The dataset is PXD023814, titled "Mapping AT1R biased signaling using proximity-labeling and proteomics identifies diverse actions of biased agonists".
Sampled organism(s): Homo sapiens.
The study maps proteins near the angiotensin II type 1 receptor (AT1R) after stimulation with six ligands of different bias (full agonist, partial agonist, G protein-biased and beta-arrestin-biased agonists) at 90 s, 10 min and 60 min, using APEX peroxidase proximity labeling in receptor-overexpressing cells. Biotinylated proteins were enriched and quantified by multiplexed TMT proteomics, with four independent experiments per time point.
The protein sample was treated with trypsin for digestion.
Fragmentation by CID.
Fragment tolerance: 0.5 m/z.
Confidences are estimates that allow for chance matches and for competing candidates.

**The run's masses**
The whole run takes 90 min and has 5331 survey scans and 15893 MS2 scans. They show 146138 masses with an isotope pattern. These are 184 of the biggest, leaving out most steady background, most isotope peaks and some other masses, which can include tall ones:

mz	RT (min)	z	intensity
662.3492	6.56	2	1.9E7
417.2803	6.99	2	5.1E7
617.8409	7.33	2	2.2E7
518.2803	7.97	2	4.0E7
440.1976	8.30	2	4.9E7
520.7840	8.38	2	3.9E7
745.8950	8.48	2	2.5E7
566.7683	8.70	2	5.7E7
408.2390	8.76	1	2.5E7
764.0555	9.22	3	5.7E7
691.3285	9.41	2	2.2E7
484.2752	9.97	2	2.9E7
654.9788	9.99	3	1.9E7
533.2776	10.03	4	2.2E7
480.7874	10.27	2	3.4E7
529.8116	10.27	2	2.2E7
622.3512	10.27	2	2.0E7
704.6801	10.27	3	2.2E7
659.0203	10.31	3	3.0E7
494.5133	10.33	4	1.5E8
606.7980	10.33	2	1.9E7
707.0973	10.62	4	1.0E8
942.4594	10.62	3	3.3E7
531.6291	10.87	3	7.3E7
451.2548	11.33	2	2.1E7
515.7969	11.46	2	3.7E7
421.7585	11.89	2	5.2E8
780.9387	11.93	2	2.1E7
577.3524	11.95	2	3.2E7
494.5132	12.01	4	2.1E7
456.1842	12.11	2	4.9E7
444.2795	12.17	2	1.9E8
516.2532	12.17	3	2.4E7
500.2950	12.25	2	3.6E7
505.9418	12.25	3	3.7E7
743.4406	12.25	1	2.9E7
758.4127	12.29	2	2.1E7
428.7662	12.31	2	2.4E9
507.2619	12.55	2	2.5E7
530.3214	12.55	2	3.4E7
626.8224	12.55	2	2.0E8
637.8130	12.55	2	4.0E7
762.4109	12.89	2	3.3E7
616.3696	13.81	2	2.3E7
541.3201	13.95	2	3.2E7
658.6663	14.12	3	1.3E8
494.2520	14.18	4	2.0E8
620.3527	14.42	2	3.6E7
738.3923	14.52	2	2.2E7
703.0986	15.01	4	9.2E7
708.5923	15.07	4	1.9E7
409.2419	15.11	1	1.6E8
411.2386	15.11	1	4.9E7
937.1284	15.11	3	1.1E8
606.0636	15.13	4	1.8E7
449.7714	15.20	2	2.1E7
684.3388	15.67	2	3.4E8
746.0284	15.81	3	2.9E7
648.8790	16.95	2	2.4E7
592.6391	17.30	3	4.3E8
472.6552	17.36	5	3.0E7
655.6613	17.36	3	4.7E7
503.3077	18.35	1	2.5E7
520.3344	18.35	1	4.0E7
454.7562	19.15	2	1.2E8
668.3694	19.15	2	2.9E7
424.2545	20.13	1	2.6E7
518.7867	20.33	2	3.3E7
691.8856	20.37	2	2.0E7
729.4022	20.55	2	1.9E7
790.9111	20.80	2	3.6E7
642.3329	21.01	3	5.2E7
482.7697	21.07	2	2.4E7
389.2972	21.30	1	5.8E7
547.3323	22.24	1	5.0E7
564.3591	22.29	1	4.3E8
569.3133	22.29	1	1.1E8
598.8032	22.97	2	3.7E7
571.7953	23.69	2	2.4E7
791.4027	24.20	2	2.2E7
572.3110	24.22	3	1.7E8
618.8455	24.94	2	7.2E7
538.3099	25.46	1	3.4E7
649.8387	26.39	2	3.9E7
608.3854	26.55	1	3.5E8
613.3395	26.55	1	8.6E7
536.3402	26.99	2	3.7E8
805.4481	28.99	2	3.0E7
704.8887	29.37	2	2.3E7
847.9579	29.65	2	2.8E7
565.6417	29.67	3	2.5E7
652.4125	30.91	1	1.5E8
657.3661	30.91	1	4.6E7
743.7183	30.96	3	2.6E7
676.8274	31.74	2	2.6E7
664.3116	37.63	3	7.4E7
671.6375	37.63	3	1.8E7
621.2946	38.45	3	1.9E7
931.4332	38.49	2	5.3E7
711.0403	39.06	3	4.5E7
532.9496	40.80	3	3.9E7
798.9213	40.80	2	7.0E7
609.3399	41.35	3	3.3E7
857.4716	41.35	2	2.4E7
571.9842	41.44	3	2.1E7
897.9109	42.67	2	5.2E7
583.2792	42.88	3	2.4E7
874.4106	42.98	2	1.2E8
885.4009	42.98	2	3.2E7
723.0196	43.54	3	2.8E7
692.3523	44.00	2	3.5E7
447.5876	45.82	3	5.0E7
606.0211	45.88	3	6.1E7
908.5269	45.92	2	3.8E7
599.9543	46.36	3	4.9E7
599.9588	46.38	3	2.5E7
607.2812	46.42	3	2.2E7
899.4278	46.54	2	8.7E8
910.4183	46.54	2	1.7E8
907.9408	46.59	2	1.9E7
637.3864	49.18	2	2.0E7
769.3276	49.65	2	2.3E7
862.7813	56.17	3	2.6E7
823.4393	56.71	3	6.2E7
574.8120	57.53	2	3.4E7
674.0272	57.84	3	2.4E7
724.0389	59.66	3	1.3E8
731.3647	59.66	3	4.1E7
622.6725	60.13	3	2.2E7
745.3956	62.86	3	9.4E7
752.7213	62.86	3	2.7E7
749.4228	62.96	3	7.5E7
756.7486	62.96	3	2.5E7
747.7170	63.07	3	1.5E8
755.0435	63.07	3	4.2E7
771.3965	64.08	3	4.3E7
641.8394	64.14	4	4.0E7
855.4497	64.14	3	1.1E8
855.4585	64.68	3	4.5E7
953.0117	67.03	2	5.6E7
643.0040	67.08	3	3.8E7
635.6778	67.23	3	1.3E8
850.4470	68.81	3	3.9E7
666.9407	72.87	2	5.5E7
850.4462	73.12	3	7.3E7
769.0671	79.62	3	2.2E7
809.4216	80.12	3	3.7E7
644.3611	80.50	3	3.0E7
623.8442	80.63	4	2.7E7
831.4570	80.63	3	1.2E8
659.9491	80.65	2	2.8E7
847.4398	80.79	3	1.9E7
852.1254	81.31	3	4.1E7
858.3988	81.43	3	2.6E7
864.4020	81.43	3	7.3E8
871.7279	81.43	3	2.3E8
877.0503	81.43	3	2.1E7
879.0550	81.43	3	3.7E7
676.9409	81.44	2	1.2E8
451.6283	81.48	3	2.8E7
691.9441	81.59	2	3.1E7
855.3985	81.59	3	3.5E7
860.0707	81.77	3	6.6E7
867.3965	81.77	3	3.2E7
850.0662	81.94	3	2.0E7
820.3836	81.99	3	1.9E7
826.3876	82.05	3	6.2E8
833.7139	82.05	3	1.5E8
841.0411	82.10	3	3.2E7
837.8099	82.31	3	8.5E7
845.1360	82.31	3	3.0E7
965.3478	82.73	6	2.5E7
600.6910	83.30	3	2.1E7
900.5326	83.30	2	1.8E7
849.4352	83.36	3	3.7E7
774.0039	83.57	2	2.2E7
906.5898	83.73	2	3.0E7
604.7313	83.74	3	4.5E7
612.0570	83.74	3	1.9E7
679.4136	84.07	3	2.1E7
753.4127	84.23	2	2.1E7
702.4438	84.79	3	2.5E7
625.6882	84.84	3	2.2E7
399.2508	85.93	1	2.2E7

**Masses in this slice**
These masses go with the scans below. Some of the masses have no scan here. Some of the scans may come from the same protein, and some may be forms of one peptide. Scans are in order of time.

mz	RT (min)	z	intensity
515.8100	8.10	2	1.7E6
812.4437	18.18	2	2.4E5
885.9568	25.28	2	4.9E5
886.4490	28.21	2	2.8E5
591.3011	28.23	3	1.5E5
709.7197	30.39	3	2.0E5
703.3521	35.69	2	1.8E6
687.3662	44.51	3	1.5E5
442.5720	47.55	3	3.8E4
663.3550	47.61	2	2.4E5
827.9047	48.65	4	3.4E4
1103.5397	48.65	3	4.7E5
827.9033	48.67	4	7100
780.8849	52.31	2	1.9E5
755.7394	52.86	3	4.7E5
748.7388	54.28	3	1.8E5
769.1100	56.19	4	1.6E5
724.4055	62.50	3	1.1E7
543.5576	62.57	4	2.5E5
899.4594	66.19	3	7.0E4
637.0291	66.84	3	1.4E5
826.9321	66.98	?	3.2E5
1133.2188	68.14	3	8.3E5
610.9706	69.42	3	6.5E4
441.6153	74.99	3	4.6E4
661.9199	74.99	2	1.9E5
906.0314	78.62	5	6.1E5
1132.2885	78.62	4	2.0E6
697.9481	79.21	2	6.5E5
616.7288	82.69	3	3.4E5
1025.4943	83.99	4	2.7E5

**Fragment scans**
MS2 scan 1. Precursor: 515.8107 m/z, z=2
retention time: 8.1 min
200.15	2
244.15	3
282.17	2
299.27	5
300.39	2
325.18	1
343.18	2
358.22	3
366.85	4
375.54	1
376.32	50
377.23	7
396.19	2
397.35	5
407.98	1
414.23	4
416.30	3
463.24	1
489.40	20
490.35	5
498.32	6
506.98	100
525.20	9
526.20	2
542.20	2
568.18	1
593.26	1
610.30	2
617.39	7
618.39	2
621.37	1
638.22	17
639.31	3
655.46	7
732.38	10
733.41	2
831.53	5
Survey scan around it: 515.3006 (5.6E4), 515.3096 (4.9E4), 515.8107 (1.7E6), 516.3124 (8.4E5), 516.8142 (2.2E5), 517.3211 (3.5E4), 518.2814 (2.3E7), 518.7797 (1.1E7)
Peak assignments:
376.32: y1
489.40: y2
617.39: y3
732.38: y4
366.85: y4^2
831.53: y5
416.30: y5^2
200.15: b2
299.27: b3
414.23: b4
542.20: b5
655.46: b6
282.17: b3-NH3
396.19: b4-H2O
397.35: b4-NH3
525.20: b5-NH3
638.22: b6-NH3
506.98: parent-H2O^2
377.23: y1 isotope
490.35: y2 isotope
526.20: b5-NH3 isotope
618.39: y3 isotope
639.31: b6-NH3 isotope
733.41: y4 isotope
Best hit: QAVDQIK(tmt) (98%)
Source protein: Ezrin (EZR, P15311)

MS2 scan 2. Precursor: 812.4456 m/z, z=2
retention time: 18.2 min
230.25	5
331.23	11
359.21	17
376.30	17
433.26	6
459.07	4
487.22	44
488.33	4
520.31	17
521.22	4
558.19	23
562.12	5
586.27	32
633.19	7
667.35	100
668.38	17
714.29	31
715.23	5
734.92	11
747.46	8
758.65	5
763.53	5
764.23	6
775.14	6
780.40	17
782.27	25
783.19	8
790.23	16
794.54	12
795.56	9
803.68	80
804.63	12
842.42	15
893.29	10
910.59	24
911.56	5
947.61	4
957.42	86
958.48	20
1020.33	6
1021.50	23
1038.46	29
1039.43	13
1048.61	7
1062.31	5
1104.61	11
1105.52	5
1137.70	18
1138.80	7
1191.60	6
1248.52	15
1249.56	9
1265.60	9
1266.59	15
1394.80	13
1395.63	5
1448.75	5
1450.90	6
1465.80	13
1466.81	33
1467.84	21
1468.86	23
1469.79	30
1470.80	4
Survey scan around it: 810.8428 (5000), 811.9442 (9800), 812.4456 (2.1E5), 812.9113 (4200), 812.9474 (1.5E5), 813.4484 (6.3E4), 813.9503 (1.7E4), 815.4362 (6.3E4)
Peak assignments:
376.30: y1
433.26: y2
520.31: y3
667.35: y4
782.27: y5
910.59: y6
1038.46: y7
1137.70: y8
1265.60: y9
359.21: b1
487.22: b2
586.27: b3
714.29: b4
842.42: b5
957.42: b6
1104.61: b7
1191.60: b8
1248.52: b9
764.23: y5-H2O
1021.50: y7-NH3
331.23: a1
558.19: a3
803.68: parent-H2O^2
488.33: b2 isotope
521.22: y3 isotope
668.38: y4 isotope
715.23: b4 isotope
783.19: y5 isotope
911.56: y6 isotope
958.48: b6 isotope
1039.43: y7 isotope
1105.52: b7 isotope
1138.80: y8 isotope
1249.56: b9 isotope
Best hit: (tmt)-EQVQQDFSGK(tmt) (99%)
Source protein: Ankyrin-2 (ANK2, Q01484)

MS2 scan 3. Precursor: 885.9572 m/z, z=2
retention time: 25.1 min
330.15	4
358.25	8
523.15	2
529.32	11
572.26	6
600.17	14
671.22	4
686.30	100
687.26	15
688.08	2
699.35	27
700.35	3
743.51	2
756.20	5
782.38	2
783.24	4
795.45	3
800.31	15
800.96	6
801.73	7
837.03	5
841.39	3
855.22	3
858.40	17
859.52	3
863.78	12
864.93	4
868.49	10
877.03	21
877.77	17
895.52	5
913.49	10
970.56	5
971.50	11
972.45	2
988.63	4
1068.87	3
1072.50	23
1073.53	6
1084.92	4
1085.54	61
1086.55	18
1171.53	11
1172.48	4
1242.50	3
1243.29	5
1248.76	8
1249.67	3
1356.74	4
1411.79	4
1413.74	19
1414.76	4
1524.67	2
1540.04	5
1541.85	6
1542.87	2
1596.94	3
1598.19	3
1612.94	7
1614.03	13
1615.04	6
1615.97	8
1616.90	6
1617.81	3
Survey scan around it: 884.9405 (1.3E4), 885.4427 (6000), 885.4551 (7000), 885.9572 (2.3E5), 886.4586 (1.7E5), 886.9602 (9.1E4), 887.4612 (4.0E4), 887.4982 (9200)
Peak assignments:
523.15: y4
686.30: y5
858.40: y7
971.50: y8
1072.50: y9
1171.53: y10
1356.74: y12
1413.74: y13
358.25: b1
529.32: b3
600.17: b4
699.35: b5
800.31: b6
913.49: b7
970.56: b8
1085.54: b9
1248.76: b10
1411.79: b11
841.39: y7-NH3
782.38: b6-H2O
895.52: b7-H2O
330.15: a1
572.26: a4
877.03: parent-H2O^2
877.77: parent-NH3^2
687.26: y5 isotope
700.35: b5 isotope
859.52: y7 isotope
972.45: y8 isotope
1073.53: y9 isotope
1086.55: b9 isotope
1172.48: y10 isotope
1249.67: b10 isotope
1414.76: y13 isotope
Best hit: (tmt)-QGNAVTLGDYYQGR (99%)
Source protein: Lipolysis-stimulated lipoprotein receptor (LSR, Q86X29)

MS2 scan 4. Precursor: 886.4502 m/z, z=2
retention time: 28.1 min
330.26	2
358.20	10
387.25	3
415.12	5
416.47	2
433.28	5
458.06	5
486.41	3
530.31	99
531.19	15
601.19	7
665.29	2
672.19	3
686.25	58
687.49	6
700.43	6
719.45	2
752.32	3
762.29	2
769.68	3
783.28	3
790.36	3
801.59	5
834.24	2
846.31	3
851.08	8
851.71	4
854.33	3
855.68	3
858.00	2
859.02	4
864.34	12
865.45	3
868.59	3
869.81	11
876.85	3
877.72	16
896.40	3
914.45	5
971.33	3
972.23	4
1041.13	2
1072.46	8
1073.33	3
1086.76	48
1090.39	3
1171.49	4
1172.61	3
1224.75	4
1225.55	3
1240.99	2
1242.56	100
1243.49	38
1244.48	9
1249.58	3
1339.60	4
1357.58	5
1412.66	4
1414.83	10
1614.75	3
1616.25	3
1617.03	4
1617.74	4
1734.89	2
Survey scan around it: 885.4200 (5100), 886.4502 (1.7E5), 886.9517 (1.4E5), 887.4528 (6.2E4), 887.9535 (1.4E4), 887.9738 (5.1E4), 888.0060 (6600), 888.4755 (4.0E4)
Compared with scan 3, the neutral mass is about 0.99 Da heavier. Recurring here: that scan's b1, y5, y9 and y10.
Peak assignments:
686.25: y5
1072.46: y9
1171.49: y10
1242.56: y11
1357.58: y12
1414.83: y13
358.20: b1
415.12: b2
530.31: b3
601.19: b4
700.43: b5
914.45: b7
1086.76: b9
1249.58: b10
1412.66: b11
1339.60: y12-H2O
896.40: b7-H2O
330.26: a1
387.25: a2
877.72: parent-H2O^2
531.19: b3 isotope
1073.33: y9 isotope
1243.49: y11 isotope
Best hit: (tmt)-QGN(deam)AVTLGDYYQGR (99%)
Source protein: Lipolysis-stimulated lipoprotein receptor (LSR, Q86X29)

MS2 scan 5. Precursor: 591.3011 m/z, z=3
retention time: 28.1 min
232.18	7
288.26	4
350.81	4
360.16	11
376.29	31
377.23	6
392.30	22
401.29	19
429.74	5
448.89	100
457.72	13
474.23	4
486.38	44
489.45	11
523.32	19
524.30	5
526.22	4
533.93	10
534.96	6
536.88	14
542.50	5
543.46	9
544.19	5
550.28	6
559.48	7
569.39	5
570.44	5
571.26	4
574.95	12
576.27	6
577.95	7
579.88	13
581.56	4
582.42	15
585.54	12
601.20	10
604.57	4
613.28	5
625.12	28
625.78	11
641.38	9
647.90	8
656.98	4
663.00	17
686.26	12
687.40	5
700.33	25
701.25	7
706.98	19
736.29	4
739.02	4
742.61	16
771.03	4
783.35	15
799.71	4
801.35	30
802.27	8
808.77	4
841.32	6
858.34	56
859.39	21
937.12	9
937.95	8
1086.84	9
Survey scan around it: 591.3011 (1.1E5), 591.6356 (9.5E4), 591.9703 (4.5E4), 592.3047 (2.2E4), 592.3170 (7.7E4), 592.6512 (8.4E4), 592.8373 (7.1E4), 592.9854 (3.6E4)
Same neutral mass as scan 4, at another charge and at about the same time. Shared peaks include scan 4's b4, b5 and y5.
Peak assignments:
232.18: y2
360.16: y3
523.32: y4
686.26: y5
858.34: y7
429.74: y7^2
536.88: y9^2
601.20: b4
700.33: b5
457.72: b7^2
625.78: b10^2
706.98: b11^2
771.03: b12^2
841.32: y7-NH3
448.89: b7-H2O^2
401.29: y6^2 or b6^2
486.38: y8^2 or b8^2
783.35: b6-H2O or y6-H2O
801.35: y6 or b6
585.54: parent-H2O^3
524.30: y4 isotope
687.40: y5 isotope
701.25: b5 isotope
859.39: y7 isotope
Best hit: (tmt)-QGN(deam)AVTLGDYYQGR (65%); alternatively (tmt)-Q(deam)GNAVTLGDYYQGR (30%)
Source protein: Lipolysis-stimulated lipoprotein receptor (LSR, Q86X29)

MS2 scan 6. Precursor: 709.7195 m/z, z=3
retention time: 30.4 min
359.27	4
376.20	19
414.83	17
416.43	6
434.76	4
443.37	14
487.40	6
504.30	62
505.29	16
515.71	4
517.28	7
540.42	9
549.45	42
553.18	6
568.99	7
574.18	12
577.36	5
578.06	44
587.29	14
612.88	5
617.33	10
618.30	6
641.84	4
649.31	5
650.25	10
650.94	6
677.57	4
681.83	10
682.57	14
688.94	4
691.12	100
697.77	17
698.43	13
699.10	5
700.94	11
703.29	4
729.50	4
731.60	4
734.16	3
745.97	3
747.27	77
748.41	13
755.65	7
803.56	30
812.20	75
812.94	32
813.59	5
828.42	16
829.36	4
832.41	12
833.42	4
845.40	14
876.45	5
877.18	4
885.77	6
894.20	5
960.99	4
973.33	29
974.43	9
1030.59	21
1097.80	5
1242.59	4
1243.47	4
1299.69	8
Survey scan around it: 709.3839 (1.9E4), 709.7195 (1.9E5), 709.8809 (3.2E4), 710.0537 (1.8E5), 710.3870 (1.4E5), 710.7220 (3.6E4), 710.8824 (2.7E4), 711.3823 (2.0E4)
Peak assignments:
376.20: y1
504.30: y2
617.33: y3
828.42: y5
414.83: y5^2
443.37: y6^2
549.45: y8^2
578.06: y9^2
691.12: y11^2
517.28: b3
618.30: b4
747.27: b5
973.33: b7
1030.59: b8
515.71: b8^2
1242.59: b10
1299.69: b11
650.25: b11^2
812.20: b14^2
876.45: b15^2
359.27: y1-NH3
681.83: y11-H2O^2
612.88: b10-H2O^2
803.56: b14-H2O^2
505.29: y2 isotope
748.41: b5 isotope
829.36: y5 isotope
974.43: b7 isotope
Best hit: (tmt)-SSITEPEGPN(deam)GPNIQK(tmt) (98%)
Source protein: Apoptosis-stimulating of p53 protein 2 (TP53BP2, Q13625)

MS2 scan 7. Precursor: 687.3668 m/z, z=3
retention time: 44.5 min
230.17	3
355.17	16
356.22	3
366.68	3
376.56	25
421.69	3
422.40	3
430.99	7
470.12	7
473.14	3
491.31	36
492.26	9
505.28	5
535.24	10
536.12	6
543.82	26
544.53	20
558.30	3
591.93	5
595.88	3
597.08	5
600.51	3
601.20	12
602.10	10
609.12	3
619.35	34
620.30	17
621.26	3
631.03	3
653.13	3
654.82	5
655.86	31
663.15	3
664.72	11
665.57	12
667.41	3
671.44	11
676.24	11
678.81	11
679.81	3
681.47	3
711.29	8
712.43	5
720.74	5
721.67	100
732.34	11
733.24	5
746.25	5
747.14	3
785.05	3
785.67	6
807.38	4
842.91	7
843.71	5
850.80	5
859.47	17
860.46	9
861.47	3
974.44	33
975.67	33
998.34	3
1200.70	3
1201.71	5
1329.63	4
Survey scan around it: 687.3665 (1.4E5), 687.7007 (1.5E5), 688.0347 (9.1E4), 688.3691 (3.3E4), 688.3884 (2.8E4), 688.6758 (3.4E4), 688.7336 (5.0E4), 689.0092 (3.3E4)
Peak assignments:
491.31: y2
619.35: y3
732.34: y4
366.68: y4^2
860.46: y5
543.82: y7^2
1201.71: y8
746.25: b4
859.47: b5
974.44: b6
1200.70: b8
664.72: b9^2
721.67: b10^2
842.91: b12^2
655.86: b9-H2O^2
535.24: y7-NH3^2 or y7-H2O^2
601.20: y8^2 or b8^2
492.26: y2 isotope
620.30: y3 isotope
733.24: y4 isotope
747.14: b4 isotope
861.47: y5 isotope
Best hit: (tmt)-IC(cam)QDIDPEQLQDK(tmt) (99%)
Source protein: Importin subunit beta-1 (KPNB1, Q14974)

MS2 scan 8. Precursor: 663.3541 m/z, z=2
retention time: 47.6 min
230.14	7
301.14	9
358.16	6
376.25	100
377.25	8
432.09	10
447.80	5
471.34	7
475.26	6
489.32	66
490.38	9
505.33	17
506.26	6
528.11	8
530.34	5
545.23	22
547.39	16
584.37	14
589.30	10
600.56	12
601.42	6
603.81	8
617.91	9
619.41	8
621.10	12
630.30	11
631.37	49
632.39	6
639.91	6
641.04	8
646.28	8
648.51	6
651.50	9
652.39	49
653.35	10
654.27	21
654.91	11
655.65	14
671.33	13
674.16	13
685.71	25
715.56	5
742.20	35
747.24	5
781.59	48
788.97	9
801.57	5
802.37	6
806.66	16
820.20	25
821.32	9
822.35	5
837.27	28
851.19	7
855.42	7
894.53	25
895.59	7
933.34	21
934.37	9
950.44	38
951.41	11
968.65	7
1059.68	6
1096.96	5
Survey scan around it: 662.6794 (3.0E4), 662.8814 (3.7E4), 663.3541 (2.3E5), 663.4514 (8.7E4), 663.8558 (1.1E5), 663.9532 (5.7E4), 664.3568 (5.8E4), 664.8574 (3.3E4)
Peak assignments:
376.25: y1
489.32: y2
652.39: y3
781.59: y4
894.53: y5
447.80: y5^2
230.14: b2
301.14: b3
432.09: b4
545.23: b5
674.16: b6
837.27: b7
950.44: b8
358.16: y1-H2O
471.34: y2-H2O
528.11: b5-NH3
820.20: b7-NH3
933.34: b8-NH3
646.28: a6
654.27: parent-H2O^2
377.25: y1 isotope
490.38: y2 isotope
653.35: y3 isotope
821.32: b7-NH3 isotope
895.59: y5 isotope
934.37: b8-NH3 isotope
951.41: b8 isotope
Best hit: DNAMLEYLK(tmt) (99%)
Source protein: Ezrin (EZR, P15311)

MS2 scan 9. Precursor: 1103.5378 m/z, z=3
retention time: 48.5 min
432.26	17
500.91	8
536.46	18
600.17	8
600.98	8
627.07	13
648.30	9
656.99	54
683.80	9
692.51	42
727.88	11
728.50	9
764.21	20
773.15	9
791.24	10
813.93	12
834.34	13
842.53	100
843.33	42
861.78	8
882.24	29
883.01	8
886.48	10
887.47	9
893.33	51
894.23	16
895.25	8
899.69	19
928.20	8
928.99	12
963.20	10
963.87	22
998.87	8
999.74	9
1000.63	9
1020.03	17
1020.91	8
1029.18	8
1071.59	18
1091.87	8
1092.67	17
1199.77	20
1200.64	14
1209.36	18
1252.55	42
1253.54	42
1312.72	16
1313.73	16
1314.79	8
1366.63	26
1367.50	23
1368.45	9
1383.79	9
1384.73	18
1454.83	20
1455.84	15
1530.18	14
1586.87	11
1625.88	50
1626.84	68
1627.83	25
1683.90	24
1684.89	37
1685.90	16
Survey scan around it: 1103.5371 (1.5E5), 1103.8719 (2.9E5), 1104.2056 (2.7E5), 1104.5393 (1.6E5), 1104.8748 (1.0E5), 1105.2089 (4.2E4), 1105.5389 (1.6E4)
Peak assignments:
893.33: y7
1252.55: y10
627.07: y10^2
1366.63: y11
683.80: y11^2
1683.90: y14
842.53: y14^2
899.69: y15^2
928.20: y16^2
998.87: y18^2
886.48: b6
500.91: b7^2
1071.59: b8
536.46: b8^2
1312.72: b10
656.99: b10^2
1383.79: b11
692.51: b11^2
1454.83: b12
1625.88: b14
861.78: b15^2
1029.18: b18^2
1020.03: b18-H2O^2
963.20: b17-H2O^2 or y17^2
1199.77: b21-H2O^2 or b9
894.23: y7 isotope
1253.54: y10 isotope
1313.73: b10 isotope
1367.50: y11 isotope
1455.84: b12 isotope
Best hit: (tmt)-SVDNQLNAQLAAGNPGYNPYVEC(cam)QDSVR (99%)
Source protein: Lipolysis-stimulated lipoprotein receptor (LSR, Q86X29)

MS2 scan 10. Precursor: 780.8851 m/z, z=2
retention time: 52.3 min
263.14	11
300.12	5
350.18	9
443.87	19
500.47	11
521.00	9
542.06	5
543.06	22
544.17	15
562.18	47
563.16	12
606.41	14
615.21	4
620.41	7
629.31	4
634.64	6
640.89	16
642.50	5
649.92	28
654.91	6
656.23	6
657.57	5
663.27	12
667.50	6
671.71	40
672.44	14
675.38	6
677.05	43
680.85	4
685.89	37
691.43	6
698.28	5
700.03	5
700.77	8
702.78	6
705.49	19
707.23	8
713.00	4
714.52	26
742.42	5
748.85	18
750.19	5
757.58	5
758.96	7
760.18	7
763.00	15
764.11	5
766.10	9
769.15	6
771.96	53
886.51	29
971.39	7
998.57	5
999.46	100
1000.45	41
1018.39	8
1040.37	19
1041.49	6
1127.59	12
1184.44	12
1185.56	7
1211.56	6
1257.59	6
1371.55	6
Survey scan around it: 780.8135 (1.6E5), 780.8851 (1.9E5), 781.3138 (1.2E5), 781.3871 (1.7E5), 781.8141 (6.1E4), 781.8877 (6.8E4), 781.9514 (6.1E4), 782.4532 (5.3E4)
Peak assignments:
263.14: y2
350.18: y3
562.18: y5
675.38: y6
1184.44: y10
620.41: b3
886.51: b5
443.87: b5^2
999.46: b6
500.47: b6^2
1211.56: b8
606.41: b8^2
649.92: b9^2
698.28: b10^2
971.39: a6
771.96: parent-H2O^2
563.16: y5 isotope
1000.45: b6 isotope
1185.56: y10 isotope
Best hit: (tmt)-FNEEHIPDSPF (98%)
Source protein: Filamin-A (FLNA, P21333)

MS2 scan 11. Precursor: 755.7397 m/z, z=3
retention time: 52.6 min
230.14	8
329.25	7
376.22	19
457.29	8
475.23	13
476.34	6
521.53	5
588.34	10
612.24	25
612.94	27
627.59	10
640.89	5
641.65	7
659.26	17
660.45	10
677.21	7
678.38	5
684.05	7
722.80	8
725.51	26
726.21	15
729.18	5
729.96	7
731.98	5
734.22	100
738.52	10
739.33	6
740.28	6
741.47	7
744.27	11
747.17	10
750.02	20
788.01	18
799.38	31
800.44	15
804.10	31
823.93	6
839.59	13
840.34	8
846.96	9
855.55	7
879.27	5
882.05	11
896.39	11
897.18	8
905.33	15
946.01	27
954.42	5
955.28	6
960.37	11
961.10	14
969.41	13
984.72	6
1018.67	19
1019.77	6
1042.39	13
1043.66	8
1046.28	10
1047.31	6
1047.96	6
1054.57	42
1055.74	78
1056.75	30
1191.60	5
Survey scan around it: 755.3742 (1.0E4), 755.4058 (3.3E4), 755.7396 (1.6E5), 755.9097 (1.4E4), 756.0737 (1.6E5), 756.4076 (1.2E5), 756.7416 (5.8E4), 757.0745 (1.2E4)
Peak assignments: no ion series assigned
Best hit: unknown

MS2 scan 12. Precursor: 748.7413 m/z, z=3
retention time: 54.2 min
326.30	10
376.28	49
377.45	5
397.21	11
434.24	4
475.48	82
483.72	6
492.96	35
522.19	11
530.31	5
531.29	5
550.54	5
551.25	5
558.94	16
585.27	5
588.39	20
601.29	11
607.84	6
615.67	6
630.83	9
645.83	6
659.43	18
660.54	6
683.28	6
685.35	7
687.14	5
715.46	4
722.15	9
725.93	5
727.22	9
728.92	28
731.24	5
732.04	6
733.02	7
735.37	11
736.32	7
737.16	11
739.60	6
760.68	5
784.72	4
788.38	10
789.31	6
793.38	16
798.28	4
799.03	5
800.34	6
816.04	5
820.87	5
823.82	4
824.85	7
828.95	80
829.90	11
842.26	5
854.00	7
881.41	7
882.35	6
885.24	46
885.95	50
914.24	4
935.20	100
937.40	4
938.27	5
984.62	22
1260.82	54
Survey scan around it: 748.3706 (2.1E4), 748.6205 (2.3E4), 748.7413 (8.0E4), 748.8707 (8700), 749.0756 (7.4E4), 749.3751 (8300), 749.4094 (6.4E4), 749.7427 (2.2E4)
Peak assignments:
376.28: y1
475.48: y2
588.39: y3
659.43: y4
788.38: y5
984.62: y7
492.96: y7^2
601.29: y9^2
685.35: b4
800.34: b5
522.19: b7^2
630.83: b9^2
728.92: b11^2
793.38: b12^2
828.95: b13^2
885.24: b14^2
935.20: b15^2
377.45: y1 isotope
660.54: y4 isotope
789.31: y5 isotope
Best hit: (tmt)-VQVQ(deam)DNEGC(cam)PVEALVK(tmt) (45%); alternatively (tmt)-VQ(deam)VQDNEGC(cam)PVEALVK(tmt) (40%); alternatively (tmt)-VQVQDN(deam)EGC(cam)PVEALVK(tmt) (10%)
Source protein: Filamin-A (FLNA, P21333)

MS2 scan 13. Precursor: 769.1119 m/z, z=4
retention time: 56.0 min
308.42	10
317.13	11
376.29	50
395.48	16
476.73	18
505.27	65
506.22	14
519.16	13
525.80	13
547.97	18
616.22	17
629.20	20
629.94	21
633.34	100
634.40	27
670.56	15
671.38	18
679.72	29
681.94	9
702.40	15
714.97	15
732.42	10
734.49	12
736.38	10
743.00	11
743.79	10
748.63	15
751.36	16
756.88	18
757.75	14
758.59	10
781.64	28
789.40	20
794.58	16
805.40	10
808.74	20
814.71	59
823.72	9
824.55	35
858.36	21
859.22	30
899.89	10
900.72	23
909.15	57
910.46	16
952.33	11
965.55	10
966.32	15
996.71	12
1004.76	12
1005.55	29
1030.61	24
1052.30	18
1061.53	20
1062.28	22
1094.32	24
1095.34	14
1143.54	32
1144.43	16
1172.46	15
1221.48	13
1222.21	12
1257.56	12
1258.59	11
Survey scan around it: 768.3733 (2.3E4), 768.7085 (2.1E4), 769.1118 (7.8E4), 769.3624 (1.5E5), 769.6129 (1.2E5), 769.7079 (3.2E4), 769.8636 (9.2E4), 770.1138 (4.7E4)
Peak assignments:
376.29: y1
505.27: y2
633.34: y3
317.13: y3^2
732.42: y4
789.40: y5
476.73: y6^2
794.58: y11^2
909.15: y13^2
519.16: b2
1094.32: b7
1257.56: b8
823.72: b11^2
1004.76: b14^2
1061.53: b15^2
1221.48: b18^2
814.71: b11-H2O^2
858.36: y12^2 or b12-H2O^2
506.22: y2 isotope
634.40: y3 isotope
1095.34: b7 isotope
1258.59: b8 isotope
Best hit: (tmt)-C(cam)EEMEEGYTQC(cam)SQFLYGVQEK(tmt) (99%)
Source protein: Apoptosis-stimulating of p53 protein 2 (TP53BP2, Q13625)

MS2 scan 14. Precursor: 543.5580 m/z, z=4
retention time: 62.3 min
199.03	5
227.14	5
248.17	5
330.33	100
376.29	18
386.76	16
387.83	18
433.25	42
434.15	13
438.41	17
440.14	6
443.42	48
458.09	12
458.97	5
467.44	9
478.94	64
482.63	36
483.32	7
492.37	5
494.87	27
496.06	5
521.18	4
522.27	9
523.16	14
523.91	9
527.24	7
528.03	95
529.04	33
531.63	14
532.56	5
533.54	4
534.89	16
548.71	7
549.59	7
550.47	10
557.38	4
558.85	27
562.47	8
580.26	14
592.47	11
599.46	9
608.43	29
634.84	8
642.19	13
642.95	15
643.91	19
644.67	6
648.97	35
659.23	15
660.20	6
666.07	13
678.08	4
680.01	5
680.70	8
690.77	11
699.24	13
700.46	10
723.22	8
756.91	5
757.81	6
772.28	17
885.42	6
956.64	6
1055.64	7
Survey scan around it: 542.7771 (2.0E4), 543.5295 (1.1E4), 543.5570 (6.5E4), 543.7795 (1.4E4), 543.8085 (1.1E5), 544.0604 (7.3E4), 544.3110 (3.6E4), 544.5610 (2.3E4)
Peak assignments:
376.29: y1
433.25: y2
562.47: y3
387.83: y5^2
438.41: y6^2
494.87: y7^2
558.85: y8^2
608.43: y9^2
643.91: y10^2
772.28: b6
386.76: b6^2
885.42: b7
443.42: b7^2
956.64: b8
478.94: b8^2
1055.64: b9
528.03: b9^2
592.47: b10^2
648.97: b11^2
699.24: b12^2
634.84: y10-H2O^2
330.33: y4^2 or b5^2
659.23: y4 or b5
434.15: y2 isotope
Best hit: (tmt)-DAGEGLLAVQITDPEGK(tmt) (99%)
Source protein: Filamin-A (FLNA, P21333)

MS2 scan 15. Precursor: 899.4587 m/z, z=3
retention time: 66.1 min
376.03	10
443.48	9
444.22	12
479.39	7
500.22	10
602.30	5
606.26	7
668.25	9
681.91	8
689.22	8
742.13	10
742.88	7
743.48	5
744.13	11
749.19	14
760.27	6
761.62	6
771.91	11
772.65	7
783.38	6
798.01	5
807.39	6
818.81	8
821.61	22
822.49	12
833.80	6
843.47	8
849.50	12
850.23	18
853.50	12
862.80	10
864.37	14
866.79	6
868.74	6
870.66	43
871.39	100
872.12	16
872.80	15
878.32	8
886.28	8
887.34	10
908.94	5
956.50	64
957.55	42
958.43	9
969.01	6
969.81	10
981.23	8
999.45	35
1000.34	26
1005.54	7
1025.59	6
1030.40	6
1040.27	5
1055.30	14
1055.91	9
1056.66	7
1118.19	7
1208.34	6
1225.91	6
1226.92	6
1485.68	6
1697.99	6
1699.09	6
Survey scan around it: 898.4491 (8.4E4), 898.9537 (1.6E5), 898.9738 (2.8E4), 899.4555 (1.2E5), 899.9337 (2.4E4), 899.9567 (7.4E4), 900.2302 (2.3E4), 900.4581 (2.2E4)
Relative to scan 10, this peptide measures about 1135.60 Da heavier. The peaks in common include that scan's b5, b5^2, b6, b6^2 and b8^2. Moved by the same mass: that scan's y3 to 1485.68 (y15 here), y5 to 1697.99 (y17 here).
Peak assignments:
689.22: y7
760.27: y8
956.50: y10
1055.30: y11
1485.68: y15
743.48: y15^2
1697.99: y17
849.50: y17^2
749.19: b4
886.28: b5
444.22: b5^2
999.45: b6
500.22: b6^2
606.26: b8^2
771.91: b11^2
821.61: b12^2
871.39: b13^2
969.01: b15^2
1225.91: b21^2
742.13: y8-H2O
957.55: y10 isotope
1000.34: b6 isotope
1699.09: y17 isotope
Best hit: (tmt)-FNEEHIPDSPFVVPVASPSGDAR (99%)
Source protein: Filamin-A (FLNA, P21333)

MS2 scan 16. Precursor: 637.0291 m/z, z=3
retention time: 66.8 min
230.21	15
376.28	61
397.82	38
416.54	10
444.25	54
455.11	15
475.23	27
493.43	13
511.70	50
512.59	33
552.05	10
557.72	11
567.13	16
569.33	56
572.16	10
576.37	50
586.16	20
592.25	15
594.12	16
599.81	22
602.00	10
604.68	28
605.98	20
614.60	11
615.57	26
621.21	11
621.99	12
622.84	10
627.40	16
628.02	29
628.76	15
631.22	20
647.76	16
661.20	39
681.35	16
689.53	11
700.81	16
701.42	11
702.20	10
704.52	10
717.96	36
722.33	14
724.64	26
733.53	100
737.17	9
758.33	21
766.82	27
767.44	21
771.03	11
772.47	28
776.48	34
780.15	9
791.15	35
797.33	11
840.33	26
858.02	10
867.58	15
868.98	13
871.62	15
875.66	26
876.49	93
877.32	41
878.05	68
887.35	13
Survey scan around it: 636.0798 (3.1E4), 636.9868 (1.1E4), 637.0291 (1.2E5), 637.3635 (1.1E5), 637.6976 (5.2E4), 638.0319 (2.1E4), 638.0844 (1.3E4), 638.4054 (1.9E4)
Peak assignments:
376.28: y1
475.23: y2
701.42: y4
772.47: y5
511.70: y7^2
576.37: y8^2
733.53: y11^2
791.15: y12^2
758.33: b5
887.35: b6
569.33: b8^2
604.68: b9^2
661.20: b10^2
717.96: b11^2
767.44: b12^2
444.25: b2 or b6^2
631.22: parent-H2O^3
Best hit: (tmt)-VDANEEVEALIVK(tmt) with a sodium ion in place of a proton (+21.982 Da) (unlocalised) (90%)
Source protein: Multidrug resistance-associated protein 1 (ABCC1, P33527)

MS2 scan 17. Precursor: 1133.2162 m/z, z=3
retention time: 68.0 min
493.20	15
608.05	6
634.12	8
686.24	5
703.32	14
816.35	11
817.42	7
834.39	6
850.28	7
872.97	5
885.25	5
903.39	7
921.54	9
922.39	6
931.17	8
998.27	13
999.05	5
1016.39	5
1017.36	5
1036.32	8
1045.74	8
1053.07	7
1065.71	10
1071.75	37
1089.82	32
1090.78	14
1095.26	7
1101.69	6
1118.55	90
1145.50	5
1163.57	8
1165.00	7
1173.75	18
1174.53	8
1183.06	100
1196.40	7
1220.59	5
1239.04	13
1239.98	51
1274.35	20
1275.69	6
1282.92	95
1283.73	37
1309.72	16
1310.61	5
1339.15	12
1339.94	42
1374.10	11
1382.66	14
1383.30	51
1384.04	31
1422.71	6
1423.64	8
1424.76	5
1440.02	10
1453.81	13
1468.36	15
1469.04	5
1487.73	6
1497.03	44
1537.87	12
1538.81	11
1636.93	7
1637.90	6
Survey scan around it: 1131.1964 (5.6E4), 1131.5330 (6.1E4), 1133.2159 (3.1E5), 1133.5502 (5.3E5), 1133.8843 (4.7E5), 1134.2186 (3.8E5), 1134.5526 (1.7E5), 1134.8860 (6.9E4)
Peak assignments:
493.20: y4
1309.72: y11
1422.71: y12
1537.87: y13
1636.93: y14
1089.82: y17^2
1183.06: y19^2
1239.04: y20^2
1282.92: y21^2
1339.15: y22^2
1382.66: y23^2
1095.26: y29^3
834.39: b9
921.54: b10
1163.57: b12
1220.59: b13
931.17: b17^2
1173.75: y19-H2O^2
1374.10: y23-H2O^2
1036.32: b19-H2O^2
703.32: b15^2 or b8-H2O
922.39: b10 isotope
1310.61: y11 isotope
1538.81: y13 isotope
1637.90: y14 isotope
Best hit: DAGYGGLSLSIEGPSK(tmt)VDINTEDLEDGTC(cam)R (99%)
Source protein: Filamin-A (FLNA, P21333)

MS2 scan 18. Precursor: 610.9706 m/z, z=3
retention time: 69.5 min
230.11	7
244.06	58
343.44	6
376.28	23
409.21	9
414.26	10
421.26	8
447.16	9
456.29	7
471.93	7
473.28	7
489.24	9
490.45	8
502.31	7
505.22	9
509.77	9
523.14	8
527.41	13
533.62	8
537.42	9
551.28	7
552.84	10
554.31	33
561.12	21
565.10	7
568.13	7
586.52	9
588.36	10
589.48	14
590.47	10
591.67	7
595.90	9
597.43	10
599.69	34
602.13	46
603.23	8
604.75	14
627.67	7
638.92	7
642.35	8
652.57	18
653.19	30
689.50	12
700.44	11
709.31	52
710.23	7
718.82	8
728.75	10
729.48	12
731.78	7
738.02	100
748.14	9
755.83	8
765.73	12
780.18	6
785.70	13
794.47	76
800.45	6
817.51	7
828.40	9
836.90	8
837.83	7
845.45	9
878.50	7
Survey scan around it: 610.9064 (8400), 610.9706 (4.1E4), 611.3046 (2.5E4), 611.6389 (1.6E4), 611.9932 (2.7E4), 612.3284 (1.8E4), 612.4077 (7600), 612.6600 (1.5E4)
Peak assignments:
244.06: y2
414.26: y4
527.41: y5
828.40: y7
561.12: b3
689.50: b4
817.51: b5
502.31: b7^2
653.19: b9^2
709.31: b10^2
738.02: b11^2
794.47: b12^2
800.45: b5-NH3
700.44: b10-H2O^2
Best hit: (tmt)-EAMQQADDWLGIPQ (90%)
Source protein: Filamin-A (FLNA, P21333)

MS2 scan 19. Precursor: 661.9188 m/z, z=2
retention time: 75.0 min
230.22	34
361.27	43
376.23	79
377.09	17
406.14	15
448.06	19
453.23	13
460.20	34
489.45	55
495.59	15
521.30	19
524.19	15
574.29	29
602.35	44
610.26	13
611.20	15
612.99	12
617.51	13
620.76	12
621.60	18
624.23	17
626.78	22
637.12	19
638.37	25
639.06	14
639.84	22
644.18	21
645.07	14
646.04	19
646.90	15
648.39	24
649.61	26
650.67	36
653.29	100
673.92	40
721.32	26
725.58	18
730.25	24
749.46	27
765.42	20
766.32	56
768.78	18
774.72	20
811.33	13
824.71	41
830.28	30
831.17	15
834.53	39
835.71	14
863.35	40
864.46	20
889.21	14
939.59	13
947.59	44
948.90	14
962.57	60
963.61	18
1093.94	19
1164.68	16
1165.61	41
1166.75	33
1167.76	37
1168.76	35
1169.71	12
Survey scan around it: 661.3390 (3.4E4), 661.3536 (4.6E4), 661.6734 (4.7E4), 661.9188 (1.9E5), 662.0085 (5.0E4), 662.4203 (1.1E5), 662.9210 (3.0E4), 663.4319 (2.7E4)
Peak assignments:
376.23: y1
489.45: y2
602.35: y3
749.46: y4
863.35: y5
962.57: y6
361.27: b1
460.20: b2
574.29: b3
721.32: b4
834.53: b5
947.59: b6
377.09: y1 isotope
835.71: b5 isotope
864.46: y5 isotope
963.61: y6 isotope
Best hit: (tmt)-MVNFLLK(tmt) (99%)
Source protein: Ankyrin-2 (ANK2, Q01484)

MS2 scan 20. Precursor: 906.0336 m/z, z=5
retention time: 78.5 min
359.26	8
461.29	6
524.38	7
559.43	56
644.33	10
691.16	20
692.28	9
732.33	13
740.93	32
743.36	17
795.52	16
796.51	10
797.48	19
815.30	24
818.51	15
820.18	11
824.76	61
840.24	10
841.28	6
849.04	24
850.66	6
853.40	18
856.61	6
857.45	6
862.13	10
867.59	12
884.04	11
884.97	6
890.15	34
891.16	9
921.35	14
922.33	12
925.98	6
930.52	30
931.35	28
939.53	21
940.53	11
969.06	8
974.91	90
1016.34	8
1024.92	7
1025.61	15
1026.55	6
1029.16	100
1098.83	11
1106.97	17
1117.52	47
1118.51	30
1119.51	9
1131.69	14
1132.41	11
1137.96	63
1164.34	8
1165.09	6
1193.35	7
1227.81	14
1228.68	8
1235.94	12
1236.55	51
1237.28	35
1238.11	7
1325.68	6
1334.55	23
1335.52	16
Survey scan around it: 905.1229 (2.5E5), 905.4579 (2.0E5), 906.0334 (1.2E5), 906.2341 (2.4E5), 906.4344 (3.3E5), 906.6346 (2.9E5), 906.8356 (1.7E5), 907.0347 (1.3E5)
Peak assignments:
359.26: y3
691.16: y6
820.18: y7
921.35: y8
461.29: y8^2
1117.52: y10
559.43: y10^2
930.52: y17^2
867.59: b13^2
974.91: b15^2
1024.92: b16^2
1164.34: b18^2
1235.94: b20^2
1334.55: b22^2
692.28: y6 isotope
1118.51: y10 isotope
Best hit: (tmt)-VEYTPYEEGLHSVDVTYDGSPVPSSPFQVPVTEGC(cam)DPSR (90%)
Source protein: Filamin-A (FLNA, P21333)

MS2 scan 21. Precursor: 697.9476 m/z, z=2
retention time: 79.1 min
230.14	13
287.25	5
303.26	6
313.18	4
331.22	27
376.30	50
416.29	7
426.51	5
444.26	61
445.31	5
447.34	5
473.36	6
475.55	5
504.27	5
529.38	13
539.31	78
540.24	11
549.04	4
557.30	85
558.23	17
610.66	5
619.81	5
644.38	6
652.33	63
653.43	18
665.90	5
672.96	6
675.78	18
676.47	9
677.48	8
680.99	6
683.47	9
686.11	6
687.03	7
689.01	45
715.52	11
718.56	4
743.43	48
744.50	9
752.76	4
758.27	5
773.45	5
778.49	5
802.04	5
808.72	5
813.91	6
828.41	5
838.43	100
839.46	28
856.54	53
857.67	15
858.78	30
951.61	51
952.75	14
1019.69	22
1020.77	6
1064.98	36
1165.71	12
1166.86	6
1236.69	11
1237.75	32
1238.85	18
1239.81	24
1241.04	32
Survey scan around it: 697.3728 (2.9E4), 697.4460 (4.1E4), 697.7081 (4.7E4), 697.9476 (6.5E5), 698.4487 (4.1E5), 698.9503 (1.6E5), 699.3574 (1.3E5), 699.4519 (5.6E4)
Peak assignments:
376.30: y1
539.31: y2
652.33: y3
838.43: y4
951.61: y5
331.22: b1
444.26: b2
557.30: b3
743.43: b4
856.54: b5
1019.69: b6
303.26: a1
416.29: a2
529.38: a3
689.01: parent-H2O^2
445.31: b2 isotope
540.24: y2 isotope
558.23: b3 isotope
653.43: y3 isotope
744.50: b4 isotope
839.46: y4 isotope
857.67: b5 isotope
952.75: y5 isotope
1020.77: b6 isotope
Best hit: (tmt)-TLLWLYK(tmt) (99%)
Source protein: Elongation factor 1-gamma (EEF1G, P26641)

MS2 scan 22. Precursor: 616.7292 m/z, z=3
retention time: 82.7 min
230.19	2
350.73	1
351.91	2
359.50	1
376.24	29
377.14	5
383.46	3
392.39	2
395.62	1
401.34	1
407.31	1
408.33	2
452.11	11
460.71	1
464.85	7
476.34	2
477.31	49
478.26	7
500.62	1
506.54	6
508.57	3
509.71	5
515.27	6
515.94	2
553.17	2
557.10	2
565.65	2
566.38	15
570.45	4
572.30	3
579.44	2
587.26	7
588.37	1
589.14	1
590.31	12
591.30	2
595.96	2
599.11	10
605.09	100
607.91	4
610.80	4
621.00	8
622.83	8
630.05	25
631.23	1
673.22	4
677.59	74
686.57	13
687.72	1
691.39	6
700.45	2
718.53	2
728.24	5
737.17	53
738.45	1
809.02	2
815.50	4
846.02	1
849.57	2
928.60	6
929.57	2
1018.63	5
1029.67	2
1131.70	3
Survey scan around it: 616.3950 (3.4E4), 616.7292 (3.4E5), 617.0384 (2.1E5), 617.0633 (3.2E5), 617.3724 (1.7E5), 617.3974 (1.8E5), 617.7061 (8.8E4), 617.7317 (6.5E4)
Peak assignments:
376.24: y1
477.31: y2
590.31: y3
691.39: y4
622.83: y9^2
815.50: b5
928.60: b6
464.85: b6^2
515.27: b7^2
630.05: b9^2
686.57: b10^2
737.17: b11^2
572.30: y3-H2O
587.26: b3-H2O
570.45: b8-H2O^2
621.00: b9-H2O^2
677.59: b10-H2O^2
452.11: y6-H2O^2 or y6-NH3^2
377.14: y1 isotope
588.37: b3-H2O isotope
591.30: y3 isotope
929.57: b6 isotope
Best hit: (tmt)-YLVPILTQTLTK(tmt) (99%)
Source protein: Importin subunit beta-1 (KPNB1, Q14974)

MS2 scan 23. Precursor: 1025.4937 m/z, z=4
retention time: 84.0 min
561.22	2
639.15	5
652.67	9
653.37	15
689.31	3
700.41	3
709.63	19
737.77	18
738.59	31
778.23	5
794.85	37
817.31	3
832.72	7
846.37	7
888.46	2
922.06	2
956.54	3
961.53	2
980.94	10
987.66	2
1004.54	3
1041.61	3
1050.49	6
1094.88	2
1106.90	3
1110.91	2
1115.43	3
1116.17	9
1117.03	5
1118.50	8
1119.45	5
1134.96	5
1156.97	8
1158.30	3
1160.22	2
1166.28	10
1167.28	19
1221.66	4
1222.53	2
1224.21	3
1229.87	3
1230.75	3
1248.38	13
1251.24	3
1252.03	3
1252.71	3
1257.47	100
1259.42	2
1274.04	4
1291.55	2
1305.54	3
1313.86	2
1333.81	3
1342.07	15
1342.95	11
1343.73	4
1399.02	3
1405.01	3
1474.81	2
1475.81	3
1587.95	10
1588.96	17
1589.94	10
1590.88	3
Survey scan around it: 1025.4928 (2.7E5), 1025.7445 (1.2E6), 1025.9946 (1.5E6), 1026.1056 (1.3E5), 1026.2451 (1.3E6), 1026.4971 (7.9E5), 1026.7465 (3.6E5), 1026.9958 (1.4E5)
Against scan 18, this peptide measures about 2268.06 Da heavier. Recurring here: that scan's b3, b4, b10^2 and b12^2.
Peak assignments:
1291.55: y11
987.66: y17^2
1094.88: y19^2
1342.07: y24^2
561.22: b3
689.31: b4
888.46: b6
1118.50: b8
709.63: b10^2
1474.81: b11
1587.95: b12
794.85: b12^2
1405.01: b23^2
1119.45: b8 isotope
Best hit: (tmt)-EAMQQADDWLGIPQVITPEEIVDPNVDEHSVMTY (90%)
Source protein: Filamin-A (FLNA, P21333)

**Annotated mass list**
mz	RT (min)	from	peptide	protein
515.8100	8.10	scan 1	QAVDQIK(tmt)	EZR
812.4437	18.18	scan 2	(tmt)-EQVQQDFSGK(tmt)	ANK2
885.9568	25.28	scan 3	(tmt)-QGNAVTLGDYYQGR	LSR
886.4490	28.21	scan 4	(tmt)-QGN(deam)AVTLGDYYQGR	LSR
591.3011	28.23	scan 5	(tmt)-QGN(deam)AVTLGDYYQGR (site uncertain)	LSR
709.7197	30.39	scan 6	(tmt)-SSITEPEGPN(deam)GPNIQK(tmt)	TP53BP2
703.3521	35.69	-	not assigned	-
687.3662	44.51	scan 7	(tmt)-IC(cam)QDIDPEQLQDK(tmt)	KPNB1
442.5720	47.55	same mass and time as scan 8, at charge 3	DNAMLEYLK(tmt)	EZR
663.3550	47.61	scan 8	DNAMLEYLK(tmt)	EZR
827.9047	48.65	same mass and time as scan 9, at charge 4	(tmt)-SVDNQLNAQLAAGNPGYNPYVEC(cam)QDSVR	LSR
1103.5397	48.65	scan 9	(tmt)-SVDNQLNAQLAAGNPGYNPYVEC(cam)QDSVR	LSR
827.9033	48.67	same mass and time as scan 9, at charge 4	(tmt)-SVDNQLNAQLAAGNPGYNPYVEC(cam)QDSVR	LSR
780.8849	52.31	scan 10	(tmt)-FNEEHIPDSPF	FLNA
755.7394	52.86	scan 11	not assigned	-
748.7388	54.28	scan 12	(tmt)-VQVQ(deam)DNEGC(cam)PVEALVK(tmt) (site uncertain)	FLNA
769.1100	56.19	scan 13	(tmt)-C(cam)EEMEEGYTQC(cam)SQFLYGVQEK(tmt)	TP53BP2
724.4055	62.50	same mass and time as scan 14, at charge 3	(tmt)-DAGEGLLAVQITDPEGK(tmt)	FLNA
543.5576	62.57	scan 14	(tmt)-DAGEGLLAVQITDPEGK(tmt)	FLNA
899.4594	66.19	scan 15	(tmt)-FNEEHIPDSPFVVPVASPSGDAR	FLNA
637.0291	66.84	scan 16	(tmt)-VDANEEVEALIVK(tmt) and a sodium ion in place of a proton (+21.982 Da), position not fixed by the fragments	ABCC1
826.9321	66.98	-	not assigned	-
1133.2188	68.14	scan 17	DAGYGGLSLSIEGPSK(tmt)VDINTEDLEDGTC(cam)R	FLNA
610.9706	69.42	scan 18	(tmt)-EAMQQADDWLGIPQ	FLNA
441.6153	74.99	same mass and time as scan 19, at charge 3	(tmt)-MVNFLLK(tmt)	ANK2
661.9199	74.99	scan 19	(tmt)-MVNFLLK(tmt)	ANK2
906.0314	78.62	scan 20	(tmt)-VEYTPYEEGLHSVDVTYDGSPVPSSPFQVPVTEGC(cam)DPSR	FLNA
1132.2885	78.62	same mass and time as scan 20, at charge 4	(tmt)-VEYTPYEEGLHSVDVTYDGSPVPSSPFQVPVTEGC(cam)DPSR	FLNA
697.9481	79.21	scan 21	(tmt)-TLLWLYK(tmt)	EEF1G
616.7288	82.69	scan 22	(tmt)-YLVPILTQTLTK(tmt)	KPNB1
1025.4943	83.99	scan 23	(tmt)-EAMQQADDWLGIPQVITPEEIVDPNVDEHSVMTY	FLNA

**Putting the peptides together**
- Scans 1 and 8: 2 peptides of Ezrin (EZR, P15311). These scans cover residues 185-193 and 406-412 of its 586 residues.
- Scans 2 and 19: 2 peptides of Ankyrin-2 (ANK2, Q01484). These scans cover residues 743-749 and 3747-3756 of its 3957 residues.
- Scans 3, 4, 5 and 9: 2 peptides of Lipolysis-stimulated lipoprotein receptor (LSR, Q86X29). These scans cover residues 144-171 and 180-193 of its 649 residues.
- Scans 6 and 13: 2 peptides of Apoptosis-stimulating of p53 protein 2 (TP53BP2, Q13625). These scans cover residues 736-751 and 1033-1053 of its 1128 residues.
- Scans 7 and 22: 2 peptides of Importin subunit beta-1 (KPNB1, Q14974). These scans cover residues 157-169 and 321-332 of its 876 residues.
- Scans 10, 12, 14, 15, 17, 18, 20 and 23: 8 peptides of Filamin-A (FLNA, P21333). These scans cover residues 227-260, 709-724, 1319-1357, 1574-1590, 2074-2103 and 2311-2333 of its 2647 residues.